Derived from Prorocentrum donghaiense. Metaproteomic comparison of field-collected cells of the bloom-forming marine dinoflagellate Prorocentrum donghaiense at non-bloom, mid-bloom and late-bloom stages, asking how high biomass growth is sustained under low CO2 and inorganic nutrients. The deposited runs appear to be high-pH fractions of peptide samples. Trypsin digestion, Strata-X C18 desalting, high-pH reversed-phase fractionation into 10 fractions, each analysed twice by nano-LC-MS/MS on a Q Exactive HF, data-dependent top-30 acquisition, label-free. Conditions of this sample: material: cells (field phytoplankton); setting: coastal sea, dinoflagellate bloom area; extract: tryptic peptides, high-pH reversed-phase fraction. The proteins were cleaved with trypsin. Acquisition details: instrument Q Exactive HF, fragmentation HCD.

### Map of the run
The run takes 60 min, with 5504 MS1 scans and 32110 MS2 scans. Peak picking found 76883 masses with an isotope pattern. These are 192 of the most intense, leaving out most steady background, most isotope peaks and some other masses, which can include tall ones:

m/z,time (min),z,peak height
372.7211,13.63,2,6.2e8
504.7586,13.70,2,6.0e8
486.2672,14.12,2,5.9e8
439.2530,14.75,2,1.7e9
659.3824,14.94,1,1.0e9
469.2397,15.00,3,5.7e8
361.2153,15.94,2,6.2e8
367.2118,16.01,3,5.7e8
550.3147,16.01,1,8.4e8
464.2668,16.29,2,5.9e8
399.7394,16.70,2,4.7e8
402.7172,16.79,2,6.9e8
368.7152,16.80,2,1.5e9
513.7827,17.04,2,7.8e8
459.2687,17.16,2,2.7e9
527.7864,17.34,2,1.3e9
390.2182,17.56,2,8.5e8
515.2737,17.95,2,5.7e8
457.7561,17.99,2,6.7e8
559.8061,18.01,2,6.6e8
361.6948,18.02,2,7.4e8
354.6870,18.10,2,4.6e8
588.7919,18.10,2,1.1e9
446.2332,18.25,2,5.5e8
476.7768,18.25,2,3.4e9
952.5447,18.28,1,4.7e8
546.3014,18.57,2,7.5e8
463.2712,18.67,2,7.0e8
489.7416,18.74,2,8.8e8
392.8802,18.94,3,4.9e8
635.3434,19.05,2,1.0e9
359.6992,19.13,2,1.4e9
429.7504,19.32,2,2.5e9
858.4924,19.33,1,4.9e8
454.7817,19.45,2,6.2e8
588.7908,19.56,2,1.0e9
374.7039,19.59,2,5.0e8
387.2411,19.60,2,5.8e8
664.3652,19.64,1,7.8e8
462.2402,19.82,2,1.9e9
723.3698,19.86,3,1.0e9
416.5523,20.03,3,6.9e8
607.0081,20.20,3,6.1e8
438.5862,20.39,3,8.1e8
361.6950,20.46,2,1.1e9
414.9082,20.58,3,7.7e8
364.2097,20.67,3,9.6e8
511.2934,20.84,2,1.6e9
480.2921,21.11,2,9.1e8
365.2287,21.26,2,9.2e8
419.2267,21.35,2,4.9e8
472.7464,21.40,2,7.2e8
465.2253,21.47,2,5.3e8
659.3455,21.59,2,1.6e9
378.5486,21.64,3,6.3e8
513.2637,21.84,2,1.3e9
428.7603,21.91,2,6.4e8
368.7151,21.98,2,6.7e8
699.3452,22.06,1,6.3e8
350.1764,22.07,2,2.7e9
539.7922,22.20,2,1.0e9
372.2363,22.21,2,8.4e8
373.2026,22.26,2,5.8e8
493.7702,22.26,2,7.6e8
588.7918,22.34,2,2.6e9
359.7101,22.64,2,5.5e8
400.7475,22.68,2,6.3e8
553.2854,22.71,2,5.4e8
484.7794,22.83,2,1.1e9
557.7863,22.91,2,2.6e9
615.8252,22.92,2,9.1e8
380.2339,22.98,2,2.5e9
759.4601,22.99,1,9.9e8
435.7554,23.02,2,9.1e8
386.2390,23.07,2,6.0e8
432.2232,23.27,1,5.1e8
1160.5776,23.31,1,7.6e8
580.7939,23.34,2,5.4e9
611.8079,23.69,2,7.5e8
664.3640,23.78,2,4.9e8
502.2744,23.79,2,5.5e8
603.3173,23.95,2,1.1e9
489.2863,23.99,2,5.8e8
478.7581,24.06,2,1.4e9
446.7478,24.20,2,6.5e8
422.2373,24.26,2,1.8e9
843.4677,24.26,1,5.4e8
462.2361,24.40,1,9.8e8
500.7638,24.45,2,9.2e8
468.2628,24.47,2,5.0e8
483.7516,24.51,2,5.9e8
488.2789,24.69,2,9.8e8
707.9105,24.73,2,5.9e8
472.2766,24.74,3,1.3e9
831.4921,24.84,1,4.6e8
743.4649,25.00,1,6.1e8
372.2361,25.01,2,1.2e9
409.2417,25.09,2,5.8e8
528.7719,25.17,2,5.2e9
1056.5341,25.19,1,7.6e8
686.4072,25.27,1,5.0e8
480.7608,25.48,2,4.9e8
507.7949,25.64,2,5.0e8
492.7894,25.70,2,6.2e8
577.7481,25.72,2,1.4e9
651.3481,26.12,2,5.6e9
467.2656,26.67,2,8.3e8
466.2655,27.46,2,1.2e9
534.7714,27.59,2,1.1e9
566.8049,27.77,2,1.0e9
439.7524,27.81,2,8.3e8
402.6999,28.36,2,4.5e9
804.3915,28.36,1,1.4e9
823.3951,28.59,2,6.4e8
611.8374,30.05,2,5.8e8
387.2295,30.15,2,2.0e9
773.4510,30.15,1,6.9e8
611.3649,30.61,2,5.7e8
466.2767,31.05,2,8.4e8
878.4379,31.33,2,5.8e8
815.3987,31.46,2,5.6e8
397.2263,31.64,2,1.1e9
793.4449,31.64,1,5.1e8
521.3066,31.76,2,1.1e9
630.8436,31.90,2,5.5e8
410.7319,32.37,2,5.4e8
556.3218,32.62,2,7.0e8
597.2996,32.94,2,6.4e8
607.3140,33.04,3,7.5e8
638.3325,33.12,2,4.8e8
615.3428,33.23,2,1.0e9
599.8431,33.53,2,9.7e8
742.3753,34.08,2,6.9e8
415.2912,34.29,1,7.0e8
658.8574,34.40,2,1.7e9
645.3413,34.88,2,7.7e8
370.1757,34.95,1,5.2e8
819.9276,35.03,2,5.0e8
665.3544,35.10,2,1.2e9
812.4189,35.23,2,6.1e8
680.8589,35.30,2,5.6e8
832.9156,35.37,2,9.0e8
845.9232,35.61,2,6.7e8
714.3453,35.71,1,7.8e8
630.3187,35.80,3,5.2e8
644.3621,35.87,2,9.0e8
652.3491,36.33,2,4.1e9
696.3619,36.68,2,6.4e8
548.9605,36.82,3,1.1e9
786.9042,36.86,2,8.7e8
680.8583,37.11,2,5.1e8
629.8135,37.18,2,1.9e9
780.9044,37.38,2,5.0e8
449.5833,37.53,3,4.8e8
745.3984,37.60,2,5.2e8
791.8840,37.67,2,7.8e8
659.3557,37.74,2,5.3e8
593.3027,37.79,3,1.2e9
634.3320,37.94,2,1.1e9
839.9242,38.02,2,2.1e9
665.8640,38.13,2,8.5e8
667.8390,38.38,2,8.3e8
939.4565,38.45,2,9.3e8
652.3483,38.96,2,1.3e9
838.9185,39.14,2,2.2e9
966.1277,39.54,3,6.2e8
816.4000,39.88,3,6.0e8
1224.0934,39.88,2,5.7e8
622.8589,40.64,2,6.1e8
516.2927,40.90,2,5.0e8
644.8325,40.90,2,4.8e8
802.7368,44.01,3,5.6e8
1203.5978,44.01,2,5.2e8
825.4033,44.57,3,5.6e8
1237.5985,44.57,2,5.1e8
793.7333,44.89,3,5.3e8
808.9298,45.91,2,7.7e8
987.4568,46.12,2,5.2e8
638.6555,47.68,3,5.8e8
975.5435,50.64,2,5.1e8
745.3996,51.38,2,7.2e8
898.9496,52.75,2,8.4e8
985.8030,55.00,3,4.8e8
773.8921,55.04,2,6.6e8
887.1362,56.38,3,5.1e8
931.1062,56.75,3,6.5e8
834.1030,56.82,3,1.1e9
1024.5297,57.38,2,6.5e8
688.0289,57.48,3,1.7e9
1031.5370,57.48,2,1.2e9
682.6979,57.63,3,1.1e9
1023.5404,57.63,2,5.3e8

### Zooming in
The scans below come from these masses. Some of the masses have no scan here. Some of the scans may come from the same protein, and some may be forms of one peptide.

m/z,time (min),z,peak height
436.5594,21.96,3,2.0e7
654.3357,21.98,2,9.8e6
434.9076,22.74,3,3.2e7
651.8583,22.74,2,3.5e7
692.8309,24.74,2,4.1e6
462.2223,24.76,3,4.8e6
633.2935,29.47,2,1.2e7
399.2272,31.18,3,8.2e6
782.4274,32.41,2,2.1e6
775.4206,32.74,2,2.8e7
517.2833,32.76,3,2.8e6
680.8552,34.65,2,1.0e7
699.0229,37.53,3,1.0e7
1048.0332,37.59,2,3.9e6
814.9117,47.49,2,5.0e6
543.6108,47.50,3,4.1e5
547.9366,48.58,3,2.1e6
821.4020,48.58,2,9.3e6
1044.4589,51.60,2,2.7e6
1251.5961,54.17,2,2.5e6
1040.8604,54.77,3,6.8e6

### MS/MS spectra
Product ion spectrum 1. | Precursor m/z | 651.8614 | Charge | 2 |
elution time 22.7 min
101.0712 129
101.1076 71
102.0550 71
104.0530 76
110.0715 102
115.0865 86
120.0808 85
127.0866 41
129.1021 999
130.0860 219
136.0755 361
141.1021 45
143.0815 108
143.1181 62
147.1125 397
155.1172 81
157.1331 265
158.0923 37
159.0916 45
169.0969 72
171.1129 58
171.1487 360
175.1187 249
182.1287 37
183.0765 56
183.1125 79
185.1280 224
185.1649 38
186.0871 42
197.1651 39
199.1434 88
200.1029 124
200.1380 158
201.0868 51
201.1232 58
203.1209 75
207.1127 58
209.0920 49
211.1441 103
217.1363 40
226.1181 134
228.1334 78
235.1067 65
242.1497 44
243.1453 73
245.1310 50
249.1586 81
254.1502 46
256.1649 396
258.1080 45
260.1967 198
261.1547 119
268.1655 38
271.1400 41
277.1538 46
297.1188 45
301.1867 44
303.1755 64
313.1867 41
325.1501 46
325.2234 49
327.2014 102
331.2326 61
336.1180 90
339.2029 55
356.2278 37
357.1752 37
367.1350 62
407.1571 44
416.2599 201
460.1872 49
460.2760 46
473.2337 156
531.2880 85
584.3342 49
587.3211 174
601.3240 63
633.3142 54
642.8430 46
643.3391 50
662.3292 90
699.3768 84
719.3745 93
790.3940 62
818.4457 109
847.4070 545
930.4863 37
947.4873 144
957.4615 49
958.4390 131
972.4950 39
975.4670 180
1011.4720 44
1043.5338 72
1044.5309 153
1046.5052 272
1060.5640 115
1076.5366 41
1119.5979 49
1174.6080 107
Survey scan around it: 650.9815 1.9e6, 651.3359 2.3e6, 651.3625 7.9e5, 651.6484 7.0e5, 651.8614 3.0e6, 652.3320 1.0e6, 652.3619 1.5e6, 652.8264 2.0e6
Sequences that fit:
* KNIEVMQEAIK 0.90
From: Nop domain-containing protein (PCOR1329_LOCUS18199, A0ABN9R758, Prorocentrum cordatum)
Explained peaks: 147.1125 is y1, 260.1967 is y2, 331.2326 is y3, 460.2760 is y4, 719.3745 is y6, 818.4457 is y7, 947.4873 is y8, 1060.5640 is y9, 1174.6080 is y10, 243.1453 is b2, 356.2278 is b3, 584.3342 is b5, 972.4950 is b8, 1043.5338 is b9, 129.1021 is y1-H2O, 130.0860 is y1-NH3, 226.1181 is b2-NH3, 339.2029 is b3-NH3, 101.1076 is a1, 642.8430 is parent-H2O^2+, 643.3391 is parent-NH3^2+, 357.1752 is internal-NIE, 460.1872 is internal-MQEA, 101.0712 is imm. Q, 102.0550 is imm. E, 104.0530 is imm. M

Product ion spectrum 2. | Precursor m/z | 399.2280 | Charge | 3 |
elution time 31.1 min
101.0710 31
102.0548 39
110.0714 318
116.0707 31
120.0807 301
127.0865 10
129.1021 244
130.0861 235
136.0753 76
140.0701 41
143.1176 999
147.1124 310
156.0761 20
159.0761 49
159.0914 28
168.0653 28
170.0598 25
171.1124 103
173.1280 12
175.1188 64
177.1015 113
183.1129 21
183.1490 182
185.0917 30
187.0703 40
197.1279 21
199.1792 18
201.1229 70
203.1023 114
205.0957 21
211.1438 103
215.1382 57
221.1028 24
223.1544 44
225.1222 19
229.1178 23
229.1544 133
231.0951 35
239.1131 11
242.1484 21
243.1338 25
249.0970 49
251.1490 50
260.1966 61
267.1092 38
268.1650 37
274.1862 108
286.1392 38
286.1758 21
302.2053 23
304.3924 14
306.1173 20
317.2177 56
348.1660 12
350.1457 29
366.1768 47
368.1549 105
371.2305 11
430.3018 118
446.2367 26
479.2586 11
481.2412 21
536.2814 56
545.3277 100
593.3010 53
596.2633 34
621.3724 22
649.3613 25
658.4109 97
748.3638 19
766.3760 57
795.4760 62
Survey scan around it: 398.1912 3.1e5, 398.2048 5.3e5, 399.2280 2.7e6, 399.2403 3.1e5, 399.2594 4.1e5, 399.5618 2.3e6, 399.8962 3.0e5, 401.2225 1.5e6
Sequences that fit:
* GITEHIDLGIK 0.98
From: 50S ribosomal protein L5, chloroplastic (PCOR1329_LOCUS45512, A0ABN9U5U9, Prorocentrum cordatum)
Explained peaks: 147.1124 is y1, 260.1966 is y2, 317.2177 is y3, 430.3018 is y4, 545.3277 is y5, 658.4109 is y6, 795.4760 is y7, 171.1124 is b2, 766.3760 is b7, 129.1021 is y1-H2O, 130.0861 is y1-NH3, 748.3638 is b7-H2O, 143.1176 is a2, 197.1279 is internal-IT-H2O, 201.1229 is internal-ID-CO, 203.1023 is internal-TE-CO, 215.1382 is internal-IT, 223.1544 is internal-HI-CO, 229.1178 is internal-ID, 231.0951 is internal-TE, 239.1131 is internal-EH-CO, 249.0970 is internal-EH-H2O, 251.1490 is internal-HI, 267.1092 is internal-EH, 286.1392 is internal-DLG, 350.1457 is internal-TEH-H2O, 366.1768 is internal-HID, 368.1549 is internal-TEH, 479.2586 is internal-HIDL, 481.2412 is internal-ITEH, 102.0548 is imm. E, 110.0714 is imm. H

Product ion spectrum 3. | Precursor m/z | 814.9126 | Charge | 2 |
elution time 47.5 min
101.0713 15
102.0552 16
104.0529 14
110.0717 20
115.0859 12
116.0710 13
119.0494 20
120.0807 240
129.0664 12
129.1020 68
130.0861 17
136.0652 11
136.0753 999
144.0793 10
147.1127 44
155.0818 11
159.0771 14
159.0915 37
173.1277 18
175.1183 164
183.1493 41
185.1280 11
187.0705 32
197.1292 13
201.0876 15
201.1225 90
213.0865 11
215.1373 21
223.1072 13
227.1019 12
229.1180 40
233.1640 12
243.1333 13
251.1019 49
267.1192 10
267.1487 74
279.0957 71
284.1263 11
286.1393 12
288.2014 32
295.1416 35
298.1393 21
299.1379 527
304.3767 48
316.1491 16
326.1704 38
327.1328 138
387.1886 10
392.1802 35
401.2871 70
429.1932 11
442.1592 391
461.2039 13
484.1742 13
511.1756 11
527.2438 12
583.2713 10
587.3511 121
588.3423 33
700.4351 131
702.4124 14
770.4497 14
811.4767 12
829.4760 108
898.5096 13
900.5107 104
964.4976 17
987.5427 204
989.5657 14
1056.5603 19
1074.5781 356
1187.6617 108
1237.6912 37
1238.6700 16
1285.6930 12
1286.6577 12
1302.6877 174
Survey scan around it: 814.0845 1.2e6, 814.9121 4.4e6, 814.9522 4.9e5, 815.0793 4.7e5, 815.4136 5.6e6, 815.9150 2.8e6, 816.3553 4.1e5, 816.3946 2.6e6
Sequences that fit:
* YYDLSSAEIGELIR 0.99
From: Uncharacterized protein (PCOR1329_LOCUS83561, A0ABN9YCA1, Prorocentrum cordatum)
Explained peaks: 175.1183 is y1, 288.2014 is y2, 401.2871 is y3, 587.3511 is y5, 700.4351 is y6, 829.4760 is y7, 900.5107 is y8, 987.5427 is y9, 1074.5781 is y10, 1187.6617 is y11, 1302.6877 is y12, 327.1328 is b2, 442.1592 is b3, 1056.5603 is y10-H2O, 299.1379 is a2, 159.0771 is internal-SA, 173.1277 is internal-LS-CO, 187.0705 is internal-GE, 201.0876 is internal-AE, 201.1225 is internal-LS, 215.1373 is internal-EI-CO, 229.1180 is internal-DL, 243.1333 is internal-EI, 251.1019 is internal-YD-CO, 279.0957 is internal-YD, 298.1393 is internal-DLS-H2O, 316.1491 is internal-DLS, 392.1802 is internal-YDL, 102.0552 is imm. E, 136.0753 is imm. Y

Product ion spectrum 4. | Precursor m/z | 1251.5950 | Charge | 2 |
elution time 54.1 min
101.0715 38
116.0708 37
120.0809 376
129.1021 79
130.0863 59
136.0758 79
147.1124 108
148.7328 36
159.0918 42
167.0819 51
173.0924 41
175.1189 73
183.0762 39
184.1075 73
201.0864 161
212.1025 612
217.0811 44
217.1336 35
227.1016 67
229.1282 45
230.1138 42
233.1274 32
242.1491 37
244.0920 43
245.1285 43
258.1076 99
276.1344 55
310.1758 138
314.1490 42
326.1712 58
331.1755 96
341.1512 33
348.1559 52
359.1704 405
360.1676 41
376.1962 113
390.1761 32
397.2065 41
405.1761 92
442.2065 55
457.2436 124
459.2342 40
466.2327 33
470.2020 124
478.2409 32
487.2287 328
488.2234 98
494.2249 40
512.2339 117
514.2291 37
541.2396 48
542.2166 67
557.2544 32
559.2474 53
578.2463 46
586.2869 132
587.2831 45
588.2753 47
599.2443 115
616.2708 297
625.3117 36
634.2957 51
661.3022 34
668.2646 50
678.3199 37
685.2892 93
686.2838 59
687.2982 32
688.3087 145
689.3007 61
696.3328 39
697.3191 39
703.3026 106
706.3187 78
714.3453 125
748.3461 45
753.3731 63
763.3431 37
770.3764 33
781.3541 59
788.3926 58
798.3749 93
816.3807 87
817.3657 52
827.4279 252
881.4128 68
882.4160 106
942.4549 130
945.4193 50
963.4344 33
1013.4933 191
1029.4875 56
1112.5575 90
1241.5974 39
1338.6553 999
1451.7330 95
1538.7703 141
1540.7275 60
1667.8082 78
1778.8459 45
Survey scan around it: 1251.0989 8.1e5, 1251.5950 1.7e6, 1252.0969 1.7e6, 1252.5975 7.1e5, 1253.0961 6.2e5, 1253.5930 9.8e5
Sequences that fit:
* EAFPNFQESLPEVADLQEFYK with an M+1 precursor 0.98
From: arginine--tRNA ligase (PCOR1329_LOCUS47273, A0ABN9UCA8, Prorocentrum cordatum)
Explained peaks: 147.1124 is y1, 310.1758 is y2, 457.2436 is y3, 586.2869 is y4, 714.3453 is y5, 827.4279 is y6, 942.4549 is y7, 1013.4933 is y8, 1112.5575 is y9, 1241.5974 is y10, 1338.6553 is y11, 1451.7330 is y12, 1538.7703 is y13, 1667.8082 is y14, 201.0864 is b2, 348.1559 is b3, 559.2474 is b5, 706.3187 is b6, 129.1021 is y1-H2O, 130.0863 is y1-NH3, 696.3328 is y5-H2O, 697.3191 is y5-NH3, 1778.8459 is y15-NH3, 183.0762 is b2-H2O, 541.2396 is b5-H2O, 688.3087 is b6-H2O, 173.0924 is a2, 678.3199 is a6, 184.1075 is internal-PN-CO, 212.1025 is internal-PN, 217.0811 is internal-ES, 217.1336 is internal-FP-CO, 227.1016 is internal-PE, 230.1138 is internal-QE-CO, 242.1491 is internal-LQ, 245.1285 is internal-FP, 258.1076 is internal-QE, 276.1344 is internal-FQ, 326.1712 is internal-PEV, 359.1704 is internal-FPN, 390.1761 is internal-NFQ, 397.2065 is internal-PEVA, 405.1761 is internal-FQE, 487.2287 is internal-PNFQ, 512.2339 is internal-PEVAD, 616.2708 is internal-PNFQE, 703.3026 is internal-PNFQES, 101.0715 is imm. Q, 120.0809 is imm. F, 136.0758 is imm. Y

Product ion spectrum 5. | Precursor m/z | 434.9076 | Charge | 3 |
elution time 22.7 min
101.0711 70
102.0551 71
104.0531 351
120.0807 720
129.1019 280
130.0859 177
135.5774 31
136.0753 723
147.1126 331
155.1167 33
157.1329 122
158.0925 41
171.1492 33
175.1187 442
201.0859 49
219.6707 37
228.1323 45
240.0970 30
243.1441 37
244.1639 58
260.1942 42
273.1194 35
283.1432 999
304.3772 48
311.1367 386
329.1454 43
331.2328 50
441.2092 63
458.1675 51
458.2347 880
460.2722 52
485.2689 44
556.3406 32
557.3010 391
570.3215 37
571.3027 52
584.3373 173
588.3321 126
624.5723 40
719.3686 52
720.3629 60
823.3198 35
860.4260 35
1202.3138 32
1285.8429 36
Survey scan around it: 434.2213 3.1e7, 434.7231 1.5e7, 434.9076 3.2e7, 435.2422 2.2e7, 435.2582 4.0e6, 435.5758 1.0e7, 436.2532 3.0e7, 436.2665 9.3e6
Same neutral mass as scan 1, at another charge and at about the same time. Shared peaks include that scan's b2, b5, y1, y2, y3, y4 and y6.
Sequences that fit:
* KNIEVMQEAIK 0.99
From: Nop domain-containing protein (PCOR1329_LOCUS18199, A0ABN9R758, Prorocentrum cordatum)
Explained peaks: 147.1126 is y1, 260.1942 is y2, 331.2328 is y3, 460.2722 is y4, 588.3321 is y5, 719.3686 is y6, 243.1441 is b2, 485.2689 is b4, 584.3373 is b5, 129.1019 is y1-H2O, 130.0859 is y1-NH3, 570.3215 is y5-H2O, 571.3027 is y5-NH3, 556.3406 is a5, 329.1454 is internal-QEA, 101.0711 is imm. Q, 102.0551 is imm. E, 104.0531 is imm. M

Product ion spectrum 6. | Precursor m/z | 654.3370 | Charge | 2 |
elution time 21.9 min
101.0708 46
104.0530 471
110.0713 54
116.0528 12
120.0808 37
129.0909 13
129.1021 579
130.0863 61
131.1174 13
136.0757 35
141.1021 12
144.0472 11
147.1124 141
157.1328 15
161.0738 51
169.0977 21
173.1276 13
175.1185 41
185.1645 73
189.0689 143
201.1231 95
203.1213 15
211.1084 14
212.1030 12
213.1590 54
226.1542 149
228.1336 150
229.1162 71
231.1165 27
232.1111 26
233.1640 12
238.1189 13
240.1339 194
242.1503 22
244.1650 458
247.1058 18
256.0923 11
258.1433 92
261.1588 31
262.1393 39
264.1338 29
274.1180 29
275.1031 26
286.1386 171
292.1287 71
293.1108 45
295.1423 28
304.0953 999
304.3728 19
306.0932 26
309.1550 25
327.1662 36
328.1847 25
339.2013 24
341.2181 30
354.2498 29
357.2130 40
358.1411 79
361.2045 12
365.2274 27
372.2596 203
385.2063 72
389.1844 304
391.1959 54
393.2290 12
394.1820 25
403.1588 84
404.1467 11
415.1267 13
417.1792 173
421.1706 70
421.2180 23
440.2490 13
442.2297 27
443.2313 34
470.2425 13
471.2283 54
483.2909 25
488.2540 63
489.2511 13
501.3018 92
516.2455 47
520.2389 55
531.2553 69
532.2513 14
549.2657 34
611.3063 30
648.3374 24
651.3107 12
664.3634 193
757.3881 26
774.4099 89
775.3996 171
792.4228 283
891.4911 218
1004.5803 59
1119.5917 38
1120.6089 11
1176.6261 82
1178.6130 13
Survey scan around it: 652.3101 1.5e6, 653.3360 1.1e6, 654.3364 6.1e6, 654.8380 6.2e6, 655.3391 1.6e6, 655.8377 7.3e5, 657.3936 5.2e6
Sequences that fit:
* MGDLVQYEKPK 0.99
From: Uncharacterized protein (PCOR1329_LOCUS83561, A0ABN9YCA1, Prorocentrum cordatum)
Explained peaks: 147.1124 is y1, 244.1650 is y2, 372.2596 is y3, 501.3018 is y4, 664.3634 is y5, 792.4228 is y6, 891.4911 is y7, 1004.5803 is y8, 1119.5917 is y9, 1176.6261 is y10, 189.0689 is b2, 304.0953 is b3, 417.1792 is b4, 516.2455 is b5, 129.1021 is y1-H2O, 130.0863 is y1-NH3, 226.1542 is y2-H2O, 354.2498 is y3-H2O, 483.2909 is y4-H2O, 774.4099 is y6-H2O, 775.3996 is y6-NH3, 161.0738 is a2, 389.1844 is a4, 488.2540 is a5, 185.1645 is internal-LV-CO, 201.1231 is internal-DL-CO, 213.1590 is internal-LV, 228.1336 is internal-VQ, 229.1162 is internal-DL, 240.1339 is internal-EK-H2O, 258.1433 is internal-EK, 264.1338 is internal-QY-CO, 275.1031 is internal-YE-H2O, 286.1386 is internal-GDL, 292.1287 is internal-QY, 293.1108 is internal-YE, 328.1847 is internal-DLV, 341.2181 is internal-LVQ, 385.2063 is internal-GDLV, 391.1959 is internal-VQY, 403.1588 is internal-QYE-H2O, 421.1706 is internal-QYE, 520.2389 is internal-VQYE, 549.2657 is internal-QYEK, 101.0708 is imm. Q, 104.0530 is imm. M, 136.0757 is imm. Y

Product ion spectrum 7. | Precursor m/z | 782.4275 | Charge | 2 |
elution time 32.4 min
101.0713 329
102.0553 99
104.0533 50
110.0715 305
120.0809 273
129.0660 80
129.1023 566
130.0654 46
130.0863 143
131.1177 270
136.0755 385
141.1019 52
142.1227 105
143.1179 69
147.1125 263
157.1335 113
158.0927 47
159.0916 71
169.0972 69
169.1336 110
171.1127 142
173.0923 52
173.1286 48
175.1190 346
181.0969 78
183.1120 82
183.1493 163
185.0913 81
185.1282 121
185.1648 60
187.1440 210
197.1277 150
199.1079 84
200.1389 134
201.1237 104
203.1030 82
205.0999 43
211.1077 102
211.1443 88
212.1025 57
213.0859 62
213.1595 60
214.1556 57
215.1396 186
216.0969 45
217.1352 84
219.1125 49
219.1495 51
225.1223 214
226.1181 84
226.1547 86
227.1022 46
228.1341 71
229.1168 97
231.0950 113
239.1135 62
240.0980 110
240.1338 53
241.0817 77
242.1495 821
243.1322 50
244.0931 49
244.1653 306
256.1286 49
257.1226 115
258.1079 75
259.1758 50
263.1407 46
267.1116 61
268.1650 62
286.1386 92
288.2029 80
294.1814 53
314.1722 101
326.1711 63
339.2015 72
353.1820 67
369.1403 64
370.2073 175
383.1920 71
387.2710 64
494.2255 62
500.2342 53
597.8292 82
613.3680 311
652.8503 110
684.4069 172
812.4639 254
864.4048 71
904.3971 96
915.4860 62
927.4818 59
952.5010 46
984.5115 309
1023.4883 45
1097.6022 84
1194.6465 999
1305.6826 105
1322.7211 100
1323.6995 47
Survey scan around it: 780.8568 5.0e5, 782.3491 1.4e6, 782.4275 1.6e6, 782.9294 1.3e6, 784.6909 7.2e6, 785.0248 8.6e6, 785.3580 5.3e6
Sequences that fit: not identified

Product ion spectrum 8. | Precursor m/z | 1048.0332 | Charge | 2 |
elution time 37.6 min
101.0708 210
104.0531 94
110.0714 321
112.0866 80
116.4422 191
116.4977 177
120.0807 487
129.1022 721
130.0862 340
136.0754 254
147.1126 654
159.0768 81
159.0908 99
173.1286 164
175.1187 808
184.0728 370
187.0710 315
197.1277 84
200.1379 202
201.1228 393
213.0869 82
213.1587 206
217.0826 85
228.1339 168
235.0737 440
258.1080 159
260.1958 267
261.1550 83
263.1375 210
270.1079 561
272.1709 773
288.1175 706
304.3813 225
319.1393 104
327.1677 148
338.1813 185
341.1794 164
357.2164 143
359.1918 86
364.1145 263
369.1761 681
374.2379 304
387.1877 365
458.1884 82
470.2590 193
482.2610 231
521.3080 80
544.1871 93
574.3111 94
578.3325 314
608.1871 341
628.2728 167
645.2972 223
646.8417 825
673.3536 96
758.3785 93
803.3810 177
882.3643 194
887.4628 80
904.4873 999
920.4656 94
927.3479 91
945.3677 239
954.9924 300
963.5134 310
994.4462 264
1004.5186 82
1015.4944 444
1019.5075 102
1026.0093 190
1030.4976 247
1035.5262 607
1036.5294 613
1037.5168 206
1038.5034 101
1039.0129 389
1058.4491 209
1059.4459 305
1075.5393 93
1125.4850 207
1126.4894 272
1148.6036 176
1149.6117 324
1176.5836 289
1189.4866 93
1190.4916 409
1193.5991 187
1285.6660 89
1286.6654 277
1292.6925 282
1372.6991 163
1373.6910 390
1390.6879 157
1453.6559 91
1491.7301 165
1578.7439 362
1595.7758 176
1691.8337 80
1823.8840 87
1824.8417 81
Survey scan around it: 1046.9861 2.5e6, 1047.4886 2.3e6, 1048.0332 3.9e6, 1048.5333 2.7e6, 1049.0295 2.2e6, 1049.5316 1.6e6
Sequences that fit:
* GETVLSTDVTEMQIYRPR 0.90
From: Uncharacterized protein (PCOR1329_LOCUS83561, A0ABN9YCA1, Prorocentrum cordatum)
Explained peaks: 175.1187 is y1, 272.1709 is y2, 963.5134 is y7, 1193.5991 is y9, 1292.6925 is y10, 646.8417 is y10^2+, 1595.7758 is y13, 904.4873 is y15^2+, 954.9924 is y16^2+, 1019.5075 is y17^2+, 187.0710 is b2, 288.1175 is b3, 387.1877 is b4, 803.3810 is b8, 1823.8840 is b16, 574.3111 is y4-NH3, 1075.5393 is y8-NH3, 1176.5836 is y9-NH3, 1390.6879 is y11-NH3, 1491.7301 is y12-NH3, 1578.7439 is y13-NH3, 1691.8337 is y14-NH3, 270.1079 is b3-H2O, 369.1761 is b4-H2O, 482.2610 is b5-H2O, 159.0768 is a2, 359.1918 is a4, 1039.0129 is parent-H2O^2+, 101.0708 is imm. Q, 104.0531 is imm. M, 112.0866 is imm. R-NH3, 136.0754 is imm. Y

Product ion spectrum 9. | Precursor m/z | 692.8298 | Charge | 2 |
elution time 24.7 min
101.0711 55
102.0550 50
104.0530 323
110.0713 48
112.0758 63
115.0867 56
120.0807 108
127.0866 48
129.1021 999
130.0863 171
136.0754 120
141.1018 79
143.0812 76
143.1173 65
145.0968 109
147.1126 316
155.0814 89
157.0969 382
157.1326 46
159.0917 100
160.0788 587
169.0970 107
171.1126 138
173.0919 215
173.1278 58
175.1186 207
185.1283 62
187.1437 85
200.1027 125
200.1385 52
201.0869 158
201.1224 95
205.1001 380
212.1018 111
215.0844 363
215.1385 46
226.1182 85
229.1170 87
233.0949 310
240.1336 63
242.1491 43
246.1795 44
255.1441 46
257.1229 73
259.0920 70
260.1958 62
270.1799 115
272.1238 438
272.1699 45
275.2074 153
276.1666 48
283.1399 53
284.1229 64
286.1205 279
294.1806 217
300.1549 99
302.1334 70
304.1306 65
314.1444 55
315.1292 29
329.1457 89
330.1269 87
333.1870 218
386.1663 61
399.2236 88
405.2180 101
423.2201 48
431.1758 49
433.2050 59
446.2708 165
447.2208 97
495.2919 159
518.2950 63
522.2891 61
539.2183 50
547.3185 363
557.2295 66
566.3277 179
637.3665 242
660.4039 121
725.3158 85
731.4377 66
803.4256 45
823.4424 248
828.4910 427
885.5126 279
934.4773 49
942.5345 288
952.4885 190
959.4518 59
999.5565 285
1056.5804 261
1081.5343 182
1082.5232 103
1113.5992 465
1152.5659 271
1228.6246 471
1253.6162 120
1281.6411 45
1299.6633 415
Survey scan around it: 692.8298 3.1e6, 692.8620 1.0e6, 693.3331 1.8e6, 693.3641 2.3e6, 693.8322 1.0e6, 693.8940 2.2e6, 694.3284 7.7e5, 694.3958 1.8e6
Sequences that fit:
* MTAEEWAAGYKK 0.99
From: EF-hand domain-containing protein (PCOR1329_LOCUS5926, A0ABN9PTQ3, Prorocentrum cordatum)
Explained peaks: 147.1126 is y1, 275.2074 is y2, 495.2919 is y4, 566.3277 is y5, 637.3665 is y6, 823.4424 is y7, 952.4885 is y8, 1081.5343 is y9, 1152.5659 is y10, 1253.6162 is y11, 233.0949 is b2, 304.1306 is b3, 129.1021 is y1-H2O, 130.0863 is y1-NH3, 934.4773 is y8-H2O, 215.0844 is b2-H2O, 286.1205 is b3-H2O, 205.1001 is a2, 200.1027 is internal-AAG, 284.1229 is internal-TAE-H2O, 302.1334 is internal-TAE, 330.1269 is internal-AEE, 431.1758 is internal-TAEE, 102.0550 is imm. E, 104.0530 is imm. M, 136.0754 is imm. Y, 159.0917 is imm. W

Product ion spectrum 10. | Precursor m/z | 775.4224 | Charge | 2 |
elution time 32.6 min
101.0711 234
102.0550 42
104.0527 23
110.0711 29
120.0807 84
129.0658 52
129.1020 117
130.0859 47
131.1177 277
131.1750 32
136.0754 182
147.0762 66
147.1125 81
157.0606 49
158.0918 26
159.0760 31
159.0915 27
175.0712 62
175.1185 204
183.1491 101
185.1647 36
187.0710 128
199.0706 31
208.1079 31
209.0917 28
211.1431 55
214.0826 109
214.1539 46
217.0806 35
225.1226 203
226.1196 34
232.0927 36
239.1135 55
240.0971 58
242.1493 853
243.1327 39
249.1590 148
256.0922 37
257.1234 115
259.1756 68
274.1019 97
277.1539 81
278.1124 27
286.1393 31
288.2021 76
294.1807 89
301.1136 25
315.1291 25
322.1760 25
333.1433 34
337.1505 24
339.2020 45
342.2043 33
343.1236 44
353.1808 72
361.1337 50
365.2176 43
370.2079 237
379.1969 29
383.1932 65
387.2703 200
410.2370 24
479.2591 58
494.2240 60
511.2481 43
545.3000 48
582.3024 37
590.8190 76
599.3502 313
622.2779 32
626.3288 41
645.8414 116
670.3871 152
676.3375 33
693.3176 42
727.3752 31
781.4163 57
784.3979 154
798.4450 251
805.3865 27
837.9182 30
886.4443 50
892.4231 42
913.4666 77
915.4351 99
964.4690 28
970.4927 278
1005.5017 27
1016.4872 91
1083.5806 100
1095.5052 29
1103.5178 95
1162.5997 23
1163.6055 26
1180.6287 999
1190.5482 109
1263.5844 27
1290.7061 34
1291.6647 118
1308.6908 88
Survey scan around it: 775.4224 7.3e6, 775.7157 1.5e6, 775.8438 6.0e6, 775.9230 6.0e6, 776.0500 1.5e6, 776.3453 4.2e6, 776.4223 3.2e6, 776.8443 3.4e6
Sequences that fit:
* LQQPLGDQAPDVLR 0.99
From: Uncharacterized protein (PCOR1329_LOCUS83561, A0ABN9YCA1, Prorocentrum cordatum)
Explained peaks: 175.1185 is y1, 288.2021 is y2, 387.2703 is y3, 599.3502 is y5, 670.3871 is y6, 798.4450 is y7, 913.4666 is y8, 970.4927 is y9, 1083.5806 is y10, 1180.6287 is y11, 590.8190 is y11^2+, 1308.6908 is y12, 242.1493 is b2, 370.2079 is b3, 158.0918 is y1-NH3, 781.4163 is y7-NH3, 1163.6055 is y11-NH3, 582.3024 is y11-NH3^2+, 1291.6647 is y12-NH3, 645.8414 is y12-H2O^2+, 225.1226 is b2-NH3, 353.1808 is b3-NH3, 214.1539 is a2, 183.1491 is internal-PL-CO, 211.1431 is internal-PL, 226.1196 is internal-QP, 257.1234 is internal-QQ, 286.1393 is internal-LGD, 301.1136 is internal-GDQ, 315.1291 is internal-DQA, 339.2020 is internal-QPL, 383.1932 is internal-PLGD, 511.2481 is internal-PLGDQ, 101.0711 is imm. Q

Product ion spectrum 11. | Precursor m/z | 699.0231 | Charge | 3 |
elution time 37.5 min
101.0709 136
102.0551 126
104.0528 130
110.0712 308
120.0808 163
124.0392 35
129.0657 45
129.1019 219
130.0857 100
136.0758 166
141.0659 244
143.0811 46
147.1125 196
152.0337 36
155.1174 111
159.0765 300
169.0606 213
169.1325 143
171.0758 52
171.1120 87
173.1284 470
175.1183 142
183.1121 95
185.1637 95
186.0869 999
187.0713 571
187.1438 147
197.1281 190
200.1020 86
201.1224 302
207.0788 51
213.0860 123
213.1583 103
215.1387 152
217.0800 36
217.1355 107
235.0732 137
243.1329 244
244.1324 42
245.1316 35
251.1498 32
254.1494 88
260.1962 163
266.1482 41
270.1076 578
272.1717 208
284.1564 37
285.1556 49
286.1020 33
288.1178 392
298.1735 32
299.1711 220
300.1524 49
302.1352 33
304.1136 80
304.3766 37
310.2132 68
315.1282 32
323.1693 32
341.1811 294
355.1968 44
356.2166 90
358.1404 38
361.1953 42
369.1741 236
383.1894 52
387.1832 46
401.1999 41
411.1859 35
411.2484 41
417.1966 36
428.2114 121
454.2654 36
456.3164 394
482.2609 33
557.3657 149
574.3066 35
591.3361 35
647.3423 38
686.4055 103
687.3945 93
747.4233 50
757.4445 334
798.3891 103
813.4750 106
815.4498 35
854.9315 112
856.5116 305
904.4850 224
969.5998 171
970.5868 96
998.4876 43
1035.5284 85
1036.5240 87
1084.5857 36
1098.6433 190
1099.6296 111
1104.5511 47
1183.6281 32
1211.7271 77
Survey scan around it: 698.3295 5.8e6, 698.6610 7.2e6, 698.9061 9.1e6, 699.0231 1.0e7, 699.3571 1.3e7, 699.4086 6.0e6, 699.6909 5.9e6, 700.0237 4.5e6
Same neutral mass as scan 8, at another charge and at about the same time. Shared peaks include that scan's b2, b3, b4, y1, y2 and y15^2+.
Sequences that fit:
* GETVLSTDVTEMQIYRPR 0.90
From: Uncharacterized protein (PCOR1329_LOCUS83561, A0ABN9YCA1, Prorocentrum cordatum)
Explained peaks: 175.1183 is y1, 272.1717 is y2, 591.3361 is y4, 482.2609 is y7^2+, 798.3891 is y13^2+, 854.9315 is y14^2+, 904.4850 is y15^2+, 187.0713 is b2, 288.1178 is b3, 387.1832 is b4, 411.2484 is y3-NH3, 574.3066 is y4-NH3, 687.3945 is y5-NH3, 815.4498 is y6-NH3, 169.0606 is b2-H2O, 270.1076 is b3-H2O, 369.1741 is b4-H2O, 159.0765 is a2, 286.1020 is internal-STD-H2O, 304.1136 is internal-STD, 417.1966 is internal-LSTD, 101.0709 is imm. Q, 102.0551 is imm. E, 104.0528 is imm. M, 136.0758 is imm. Y

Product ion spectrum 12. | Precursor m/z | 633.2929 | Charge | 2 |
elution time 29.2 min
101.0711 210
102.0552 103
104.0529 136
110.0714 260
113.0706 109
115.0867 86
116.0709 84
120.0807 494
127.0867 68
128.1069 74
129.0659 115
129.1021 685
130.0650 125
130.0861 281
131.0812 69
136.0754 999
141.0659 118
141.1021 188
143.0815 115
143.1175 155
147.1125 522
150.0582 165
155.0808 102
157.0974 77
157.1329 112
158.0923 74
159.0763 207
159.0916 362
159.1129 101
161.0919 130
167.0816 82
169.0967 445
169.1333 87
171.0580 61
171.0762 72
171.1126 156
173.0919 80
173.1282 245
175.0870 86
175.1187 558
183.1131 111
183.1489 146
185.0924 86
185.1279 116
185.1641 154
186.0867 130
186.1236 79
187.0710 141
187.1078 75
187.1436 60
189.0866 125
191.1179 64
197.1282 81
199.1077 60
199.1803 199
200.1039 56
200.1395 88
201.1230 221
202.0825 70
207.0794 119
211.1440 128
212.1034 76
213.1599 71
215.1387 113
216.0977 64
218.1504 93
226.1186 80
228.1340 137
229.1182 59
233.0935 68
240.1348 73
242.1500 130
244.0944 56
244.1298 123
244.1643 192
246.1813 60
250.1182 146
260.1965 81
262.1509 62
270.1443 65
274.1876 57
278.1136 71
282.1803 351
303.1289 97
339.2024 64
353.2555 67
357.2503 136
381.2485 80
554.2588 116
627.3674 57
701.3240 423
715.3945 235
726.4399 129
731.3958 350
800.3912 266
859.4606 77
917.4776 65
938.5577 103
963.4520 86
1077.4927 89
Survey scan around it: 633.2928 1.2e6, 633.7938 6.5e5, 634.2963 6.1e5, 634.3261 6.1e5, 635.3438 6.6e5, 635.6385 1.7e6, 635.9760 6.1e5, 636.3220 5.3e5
Sequences that fit:
* TSNYVFSYER 0.99
From: arginine--tRNA ligase (PCOR1329_LOCUS47273, A0ABN9UCA8, Prorocentrum cordatum)
Explained peaks: 175.1187 is y1, 554.2588 is y4, 701.3240 is y5, 800.3912 is y6, 963.4520 is y7, 1077.4927 is y8, 189.0866 is b2, 303.1289 is b3, 158.0923 is y1-NH3, 171.0762 is b2-H2O, 161.0919 is a2, 102.0552 is imm. E, 120.0807 is imm. F, 136.0754 is imm. Y

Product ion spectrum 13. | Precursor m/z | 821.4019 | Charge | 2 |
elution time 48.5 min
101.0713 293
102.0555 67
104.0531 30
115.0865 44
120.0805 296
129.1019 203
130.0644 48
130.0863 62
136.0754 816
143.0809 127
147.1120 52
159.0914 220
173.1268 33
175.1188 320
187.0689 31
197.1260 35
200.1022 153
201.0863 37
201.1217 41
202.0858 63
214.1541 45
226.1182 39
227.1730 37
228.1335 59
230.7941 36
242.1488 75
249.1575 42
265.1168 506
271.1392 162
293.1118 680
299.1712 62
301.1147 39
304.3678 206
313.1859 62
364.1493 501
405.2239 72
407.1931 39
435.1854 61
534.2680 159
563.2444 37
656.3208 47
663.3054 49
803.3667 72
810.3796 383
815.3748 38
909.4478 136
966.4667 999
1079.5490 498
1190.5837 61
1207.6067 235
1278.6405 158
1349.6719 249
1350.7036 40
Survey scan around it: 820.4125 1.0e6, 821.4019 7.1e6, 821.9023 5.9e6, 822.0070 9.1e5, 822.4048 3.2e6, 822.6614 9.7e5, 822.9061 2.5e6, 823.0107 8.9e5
Sequences that fit:
* YEAAQLGVFEEMVR 0.99
From: isoleucine--tRNA ligase (PCOR1329_LOCUS63951, A0ABN9W8I5, Prorocentrum cordatum)
Explained peaks: 175.1188 is y1, 405.2239 is y3, 534.2680 is y4, 663.3054 is y5, 810.3796 is y6, 909.4478 is y7, 966.4667 is y8, 1079.5490 is y9, 1207.6067 is y10, 1278.6405 is y11, 1349.6719 is y12, 293.1118 is b2, 364.1493 is b3, 435.1854 is b4, 563.2444 is b5, 1190.5837 is y10-NH3, 265.1168 is a2, 407.1931 is a4, 115.0865 is internal-AA-CO, 143.0809 is internal-AA, 200.1022 is internal-AQ, 201.0863 is internal-EA, 214.1541 is internal-QL-CO, 242.1488 is internal-QL, 271.1392 is internal-AAQ, 299.1712 is internal-QLG, 313.1859 is internal-AQL, 101.0713 is imm. Q, 102.0555 is imm. E, 104.0531 is imm. M, 120.0805 is imm. F, 136.0754 is imm. Y

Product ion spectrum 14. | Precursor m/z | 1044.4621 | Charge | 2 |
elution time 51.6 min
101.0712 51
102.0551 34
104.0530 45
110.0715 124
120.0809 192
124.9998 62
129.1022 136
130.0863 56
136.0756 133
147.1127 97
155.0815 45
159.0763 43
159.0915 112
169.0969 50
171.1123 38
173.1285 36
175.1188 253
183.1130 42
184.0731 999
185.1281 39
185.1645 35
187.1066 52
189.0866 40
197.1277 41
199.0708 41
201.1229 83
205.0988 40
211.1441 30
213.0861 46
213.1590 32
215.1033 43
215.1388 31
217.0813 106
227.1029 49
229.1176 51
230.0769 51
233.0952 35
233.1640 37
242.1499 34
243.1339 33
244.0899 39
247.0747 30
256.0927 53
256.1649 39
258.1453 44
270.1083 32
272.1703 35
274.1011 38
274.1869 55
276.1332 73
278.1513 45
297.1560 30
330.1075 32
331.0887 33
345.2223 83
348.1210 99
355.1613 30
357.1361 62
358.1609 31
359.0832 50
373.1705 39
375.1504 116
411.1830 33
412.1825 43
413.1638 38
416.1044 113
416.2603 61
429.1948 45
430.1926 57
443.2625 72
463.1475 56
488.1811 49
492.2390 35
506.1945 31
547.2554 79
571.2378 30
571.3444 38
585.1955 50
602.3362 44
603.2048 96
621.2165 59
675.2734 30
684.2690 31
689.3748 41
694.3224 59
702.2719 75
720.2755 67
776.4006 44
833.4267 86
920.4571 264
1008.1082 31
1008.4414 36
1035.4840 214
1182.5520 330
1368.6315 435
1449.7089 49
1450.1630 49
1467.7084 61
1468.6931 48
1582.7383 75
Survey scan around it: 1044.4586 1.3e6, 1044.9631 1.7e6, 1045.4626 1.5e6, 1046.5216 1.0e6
Sequences that fit:
* GTDTMDVWFDSGSSWAAVR 0.99
From: isoleucine--tRNA ligase (PCOR1329_LOCUS63951, A0ABN9W8I5, Prorocentrum cordatum)
Explained peaks: 175.1188 is y1, 274.1869 is y2, 345.2223 is y3, 416.2603 is y4, 602.3362 is y5, 689.3748 is y6, 776.4006 is y7, 833.4267 is y8, 920.4571 is y9, 1035.4840 is y10, 1182.5520 is y11, 1368.6315 is y12, 1467.7084 is y13, 1582.7383 is y14, 159.0763 is b2, 274.1011 is b3, 375.1504 is b4, 506.1945 is b5, 621.2165 is b6, 256.0927 is b3-H2O, 357.1361 is b4-H2O, 488.1811 is b5-H2O, 603.2048 is b6-H2O, 702.2719 is b7-H2O, 171.1123 is internal-AV, 187.1066 is internal-DV-CO, 189.0866 is internal-TD-CO, 199.0708 is internal-TD-H2O, 205.0988 is internal-TM-CO, 215.1033 is internal-DV, 217.0813 is internal-TD, 233.0952 is internal-TM, 242.1499 is internal-AAV, 247.0747 is internal-MD, 348.1210 is internal-DTM, 463.1475 is internal-DTMD, 104.0530 is imm. M, 120.0809 is imm. F, 159.0915 is imm. W

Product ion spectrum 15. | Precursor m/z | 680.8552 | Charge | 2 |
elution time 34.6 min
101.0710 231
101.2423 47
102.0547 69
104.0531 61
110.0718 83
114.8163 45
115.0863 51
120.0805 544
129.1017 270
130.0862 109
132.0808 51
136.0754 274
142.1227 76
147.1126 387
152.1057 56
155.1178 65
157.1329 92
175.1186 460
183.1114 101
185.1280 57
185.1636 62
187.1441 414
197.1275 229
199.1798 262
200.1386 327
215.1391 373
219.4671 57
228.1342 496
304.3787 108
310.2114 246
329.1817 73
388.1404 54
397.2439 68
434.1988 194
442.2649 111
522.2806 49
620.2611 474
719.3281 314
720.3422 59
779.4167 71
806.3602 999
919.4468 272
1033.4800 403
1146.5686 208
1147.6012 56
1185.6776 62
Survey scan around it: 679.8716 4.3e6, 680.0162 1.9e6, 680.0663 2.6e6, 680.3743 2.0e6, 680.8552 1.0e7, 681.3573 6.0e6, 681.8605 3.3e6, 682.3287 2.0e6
Sequences that fit:
* LTLNISVGESGDR 0.99
From: 50S ribosomal protein L5, chloroplastic (PCOR1329_LOCUS45512, A0ABN9U5U9, Prorocentrum cordatum)
Explained peaks: 175.1186 is y1, 434.1988 is y4, 620.2611 is y6, 719.3281 is y7, 806.3602 is y8, 919.4468 is y9, 1033.4800 is y10, 1146.5686 is y11, 215.1391 is b2, 442.2649 is b4, 197.1275 is b2-H2O, 310.2114 is b3-H2O, 187.1441 is a2, 200.1386 is internal-LN-CO, 228.1342 is internal-LN, 329.1817 is internal-TLN, 102.0547 is imm. E

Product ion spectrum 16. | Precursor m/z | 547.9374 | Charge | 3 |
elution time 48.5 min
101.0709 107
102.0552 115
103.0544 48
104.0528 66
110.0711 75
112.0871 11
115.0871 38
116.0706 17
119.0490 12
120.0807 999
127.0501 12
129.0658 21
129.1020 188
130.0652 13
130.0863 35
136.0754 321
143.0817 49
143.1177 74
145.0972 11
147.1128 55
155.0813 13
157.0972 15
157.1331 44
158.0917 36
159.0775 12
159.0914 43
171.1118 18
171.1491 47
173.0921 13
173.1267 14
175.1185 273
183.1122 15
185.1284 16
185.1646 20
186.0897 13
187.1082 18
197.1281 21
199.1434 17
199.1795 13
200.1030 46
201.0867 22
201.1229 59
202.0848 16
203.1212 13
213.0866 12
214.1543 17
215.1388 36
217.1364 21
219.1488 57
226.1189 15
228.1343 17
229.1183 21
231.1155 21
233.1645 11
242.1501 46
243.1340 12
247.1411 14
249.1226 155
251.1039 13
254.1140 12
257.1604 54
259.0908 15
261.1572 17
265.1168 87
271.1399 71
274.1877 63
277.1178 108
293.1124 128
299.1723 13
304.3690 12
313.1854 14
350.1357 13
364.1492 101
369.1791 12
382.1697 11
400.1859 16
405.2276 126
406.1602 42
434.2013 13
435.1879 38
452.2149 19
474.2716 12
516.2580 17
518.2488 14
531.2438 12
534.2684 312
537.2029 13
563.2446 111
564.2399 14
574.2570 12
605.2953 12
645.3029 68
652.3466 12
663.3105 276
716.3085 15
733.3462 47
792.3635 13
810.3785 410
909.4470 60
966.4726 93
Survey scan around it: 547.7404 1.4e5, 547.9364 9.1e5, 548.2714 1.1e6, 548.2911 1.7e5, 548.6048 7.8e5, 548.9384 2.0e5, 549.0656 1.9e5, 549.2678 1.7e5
Same neutral mass as scan 13, at another charge and at about the same time. Recurring here: scan 13's b5, y1, y3, y4, y5, y6, y7 and y8.
Sequences that fit:
* YEAAQLGVFEEMVR 0.99
From: isoleucine--tRNA ligase (PCOR1329_LOCUS63951, A0ABN9W8I5, Prorocentrum cordatum)
Explained peaks: 175.1185 is y1, 274.1877 is y2, 405.2276 is y3, 534.2684 is y4, 663.3105 is y5, 810.3785 is y6, 909.4470 is y7, 966.4726 is y8, 293.1124 is b2, 364.1492 is b3, 435.1879 is b4, 563.2446 is b5, 733.3462 is b7, 158.0917 is y1-NH3, 257.1604 is y2-NH3, 516.2580 is y4-H2O, 645.3029 is y5-H2O, 792.3635 is y6-H2O, 265.1168 is a2, 115.0871 is internal-AA-CO, 129.1020 is internal-GV-CO, 143.0817 is internal-AA, 143.1177 is internal-LG-CO, 157.0972 is internal-GV, 171.1118 is internal-LG, 173.0921 is internal-EA-CO, 200.1030 is internal-AQ, 201.0867 is internal-EA, 203.1212 is internal-MV-CO, 214.1543 is internal-QL-CO, 219.1488 is internal-VF-CO, 231.1155 is internal-MV, 242.1501 is internal-QL, 247.1411 is internal-VF, 249.1226 is internal-FE-CO, 259.0908 is internal-EE, 271.1399 is internal-AAQ, 277.1178 is internal-FE, 299.1723 is internal-QLG, 313.1854 is internal-AQL, 406.1602 is internal-FEE, 537.2029 is internal-FEEM, 101.0709 is imm. Q, 102.0552 is imm. E, 104.0528 is imm. M, 112.0871 is imm. R-NH3, 120.0807 is imm. F, 136.0754 is imm. Y

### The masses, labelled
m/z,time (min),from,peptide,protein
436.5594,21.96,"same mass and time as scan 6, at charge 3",MGDLVQYEKPK,Uncharacterized protein (A0ABN9YCA1)
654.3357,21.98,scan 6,MGDLVQYEKPK,Uncharacterized protein (A0ABN9YCA1)
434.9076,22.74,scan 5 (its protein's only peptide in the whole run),KNIEVMQEAIK,Nop domain-containing protein (A0ABN9R758) (rests on one peptide)
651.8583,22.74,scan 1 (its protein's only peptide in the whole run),KNIEVMQEAIK,Nop domain-containing protein (A0ABN9R758) (rests on one peptide)
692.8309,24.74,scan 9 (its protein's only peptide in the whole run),MTAEEWAAGYKK,EF-hand domain-containing protein (A0ABN9PTQ3) (rests on one peptide)
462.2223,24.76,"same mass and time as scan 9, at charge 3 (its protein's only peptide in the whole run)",MTAEEWAAGYKK,EF-hand domain-containing protein (A0ABN9PTQ3) (rests on one peptide)
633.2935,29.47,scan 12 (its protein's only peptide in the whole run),TSNYVFSYER,arginine--tRNA ligase (A0ABN9UCA8) (rests on one peptide)
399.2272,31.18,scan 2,GITEHIDLGIK,"50S ribosomal protein L5, chloroplastic (A0ABN9U5U9)"
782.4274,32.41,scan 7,unknown,-
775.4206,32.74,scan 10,LQQPLGDQAPDVLR,Uncharacterized protein (A0ABN9YCA1)
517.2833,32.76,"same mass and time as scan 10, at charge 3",LQQPLGDQAPDVLR,Uncharacterized protein (A0ABN9YCA1)
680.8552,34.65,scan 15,LTLNISVGESGDR,"50S ribosomal protein L5, chloroplastic (A0ABN9U5U9)"
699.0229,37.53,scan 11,GETVLSTDVTEMQIYRPR,Uncharacterized protein (A0ABN9YCA1)
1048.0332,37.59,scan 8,GETVLSTDVTEMQIYRPR,Uncharacterized protein (A0ABN9YCA1)
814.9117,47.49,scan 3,YYDLSSAEIGELIR,Uncharacterized protein (A0ABN9YCA1)
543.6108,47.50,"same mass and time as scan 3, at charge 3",YYDLSSAEIGELIR,Uncharacterized protein (A0ABN9YCA1)
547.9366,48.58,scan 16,YEAAQLGVFEEMVR,isoleucine--tRNA ligase (A0ABN9W8I5)
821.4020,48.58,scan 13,YEAAQLGVFEEMVR,isoleucine--tRNA ligase (A0ABN9W8I5)
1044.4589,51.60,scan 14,GTDTMDVWFDSGSSWAAVR,isoleucine--tRNA ligase (A0ABN9W8I5)
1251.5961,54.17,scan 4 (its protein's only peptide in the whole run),EAFPNFQESLPEVADLQEFYK with an M+1 precursor,arginine--tRNA ligase (A0ABN9UCA8) (rests on one peptide)
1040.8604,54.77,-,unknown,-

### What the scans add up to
- Scans 2 and 15: 2 peptides of 50S ribosomal protein L5, chloroplastic (PCOR1329_LOCUS45512, A0ABN9U5U9, Prorocentrum cordatum). These scans cover residues 47-59 and 135-145 of its 204 residues.
- Scans 3, 6, 8, 10 and 11: 4 peptides of Uncharacterized protein (PCOR1329_LOCUS83561, A0ABN9YCA1, Prorocentrum cordatum). These scans cover residues 48-58, 93-110, 125-138 and 1189-1202 of its 2172 residues.
- Scans 4 and 12: 2 peptides of arginine--tRNA ligase (PCOR1329_LOCUS47273, A0ABN9UCA8, Prorocentrum cordatum). These scans cover residues 182-202 and 450-459 of its 588 residues.
- Scans 13, 14 and 16: 2 peptides of isoleucine--tRNA ligase (PCOR1329_LOCUS63951, A0ABN9W8I5, Prorocentrum cordatum). These scans cover residues 97-110 and 469-487 of its 859 residues.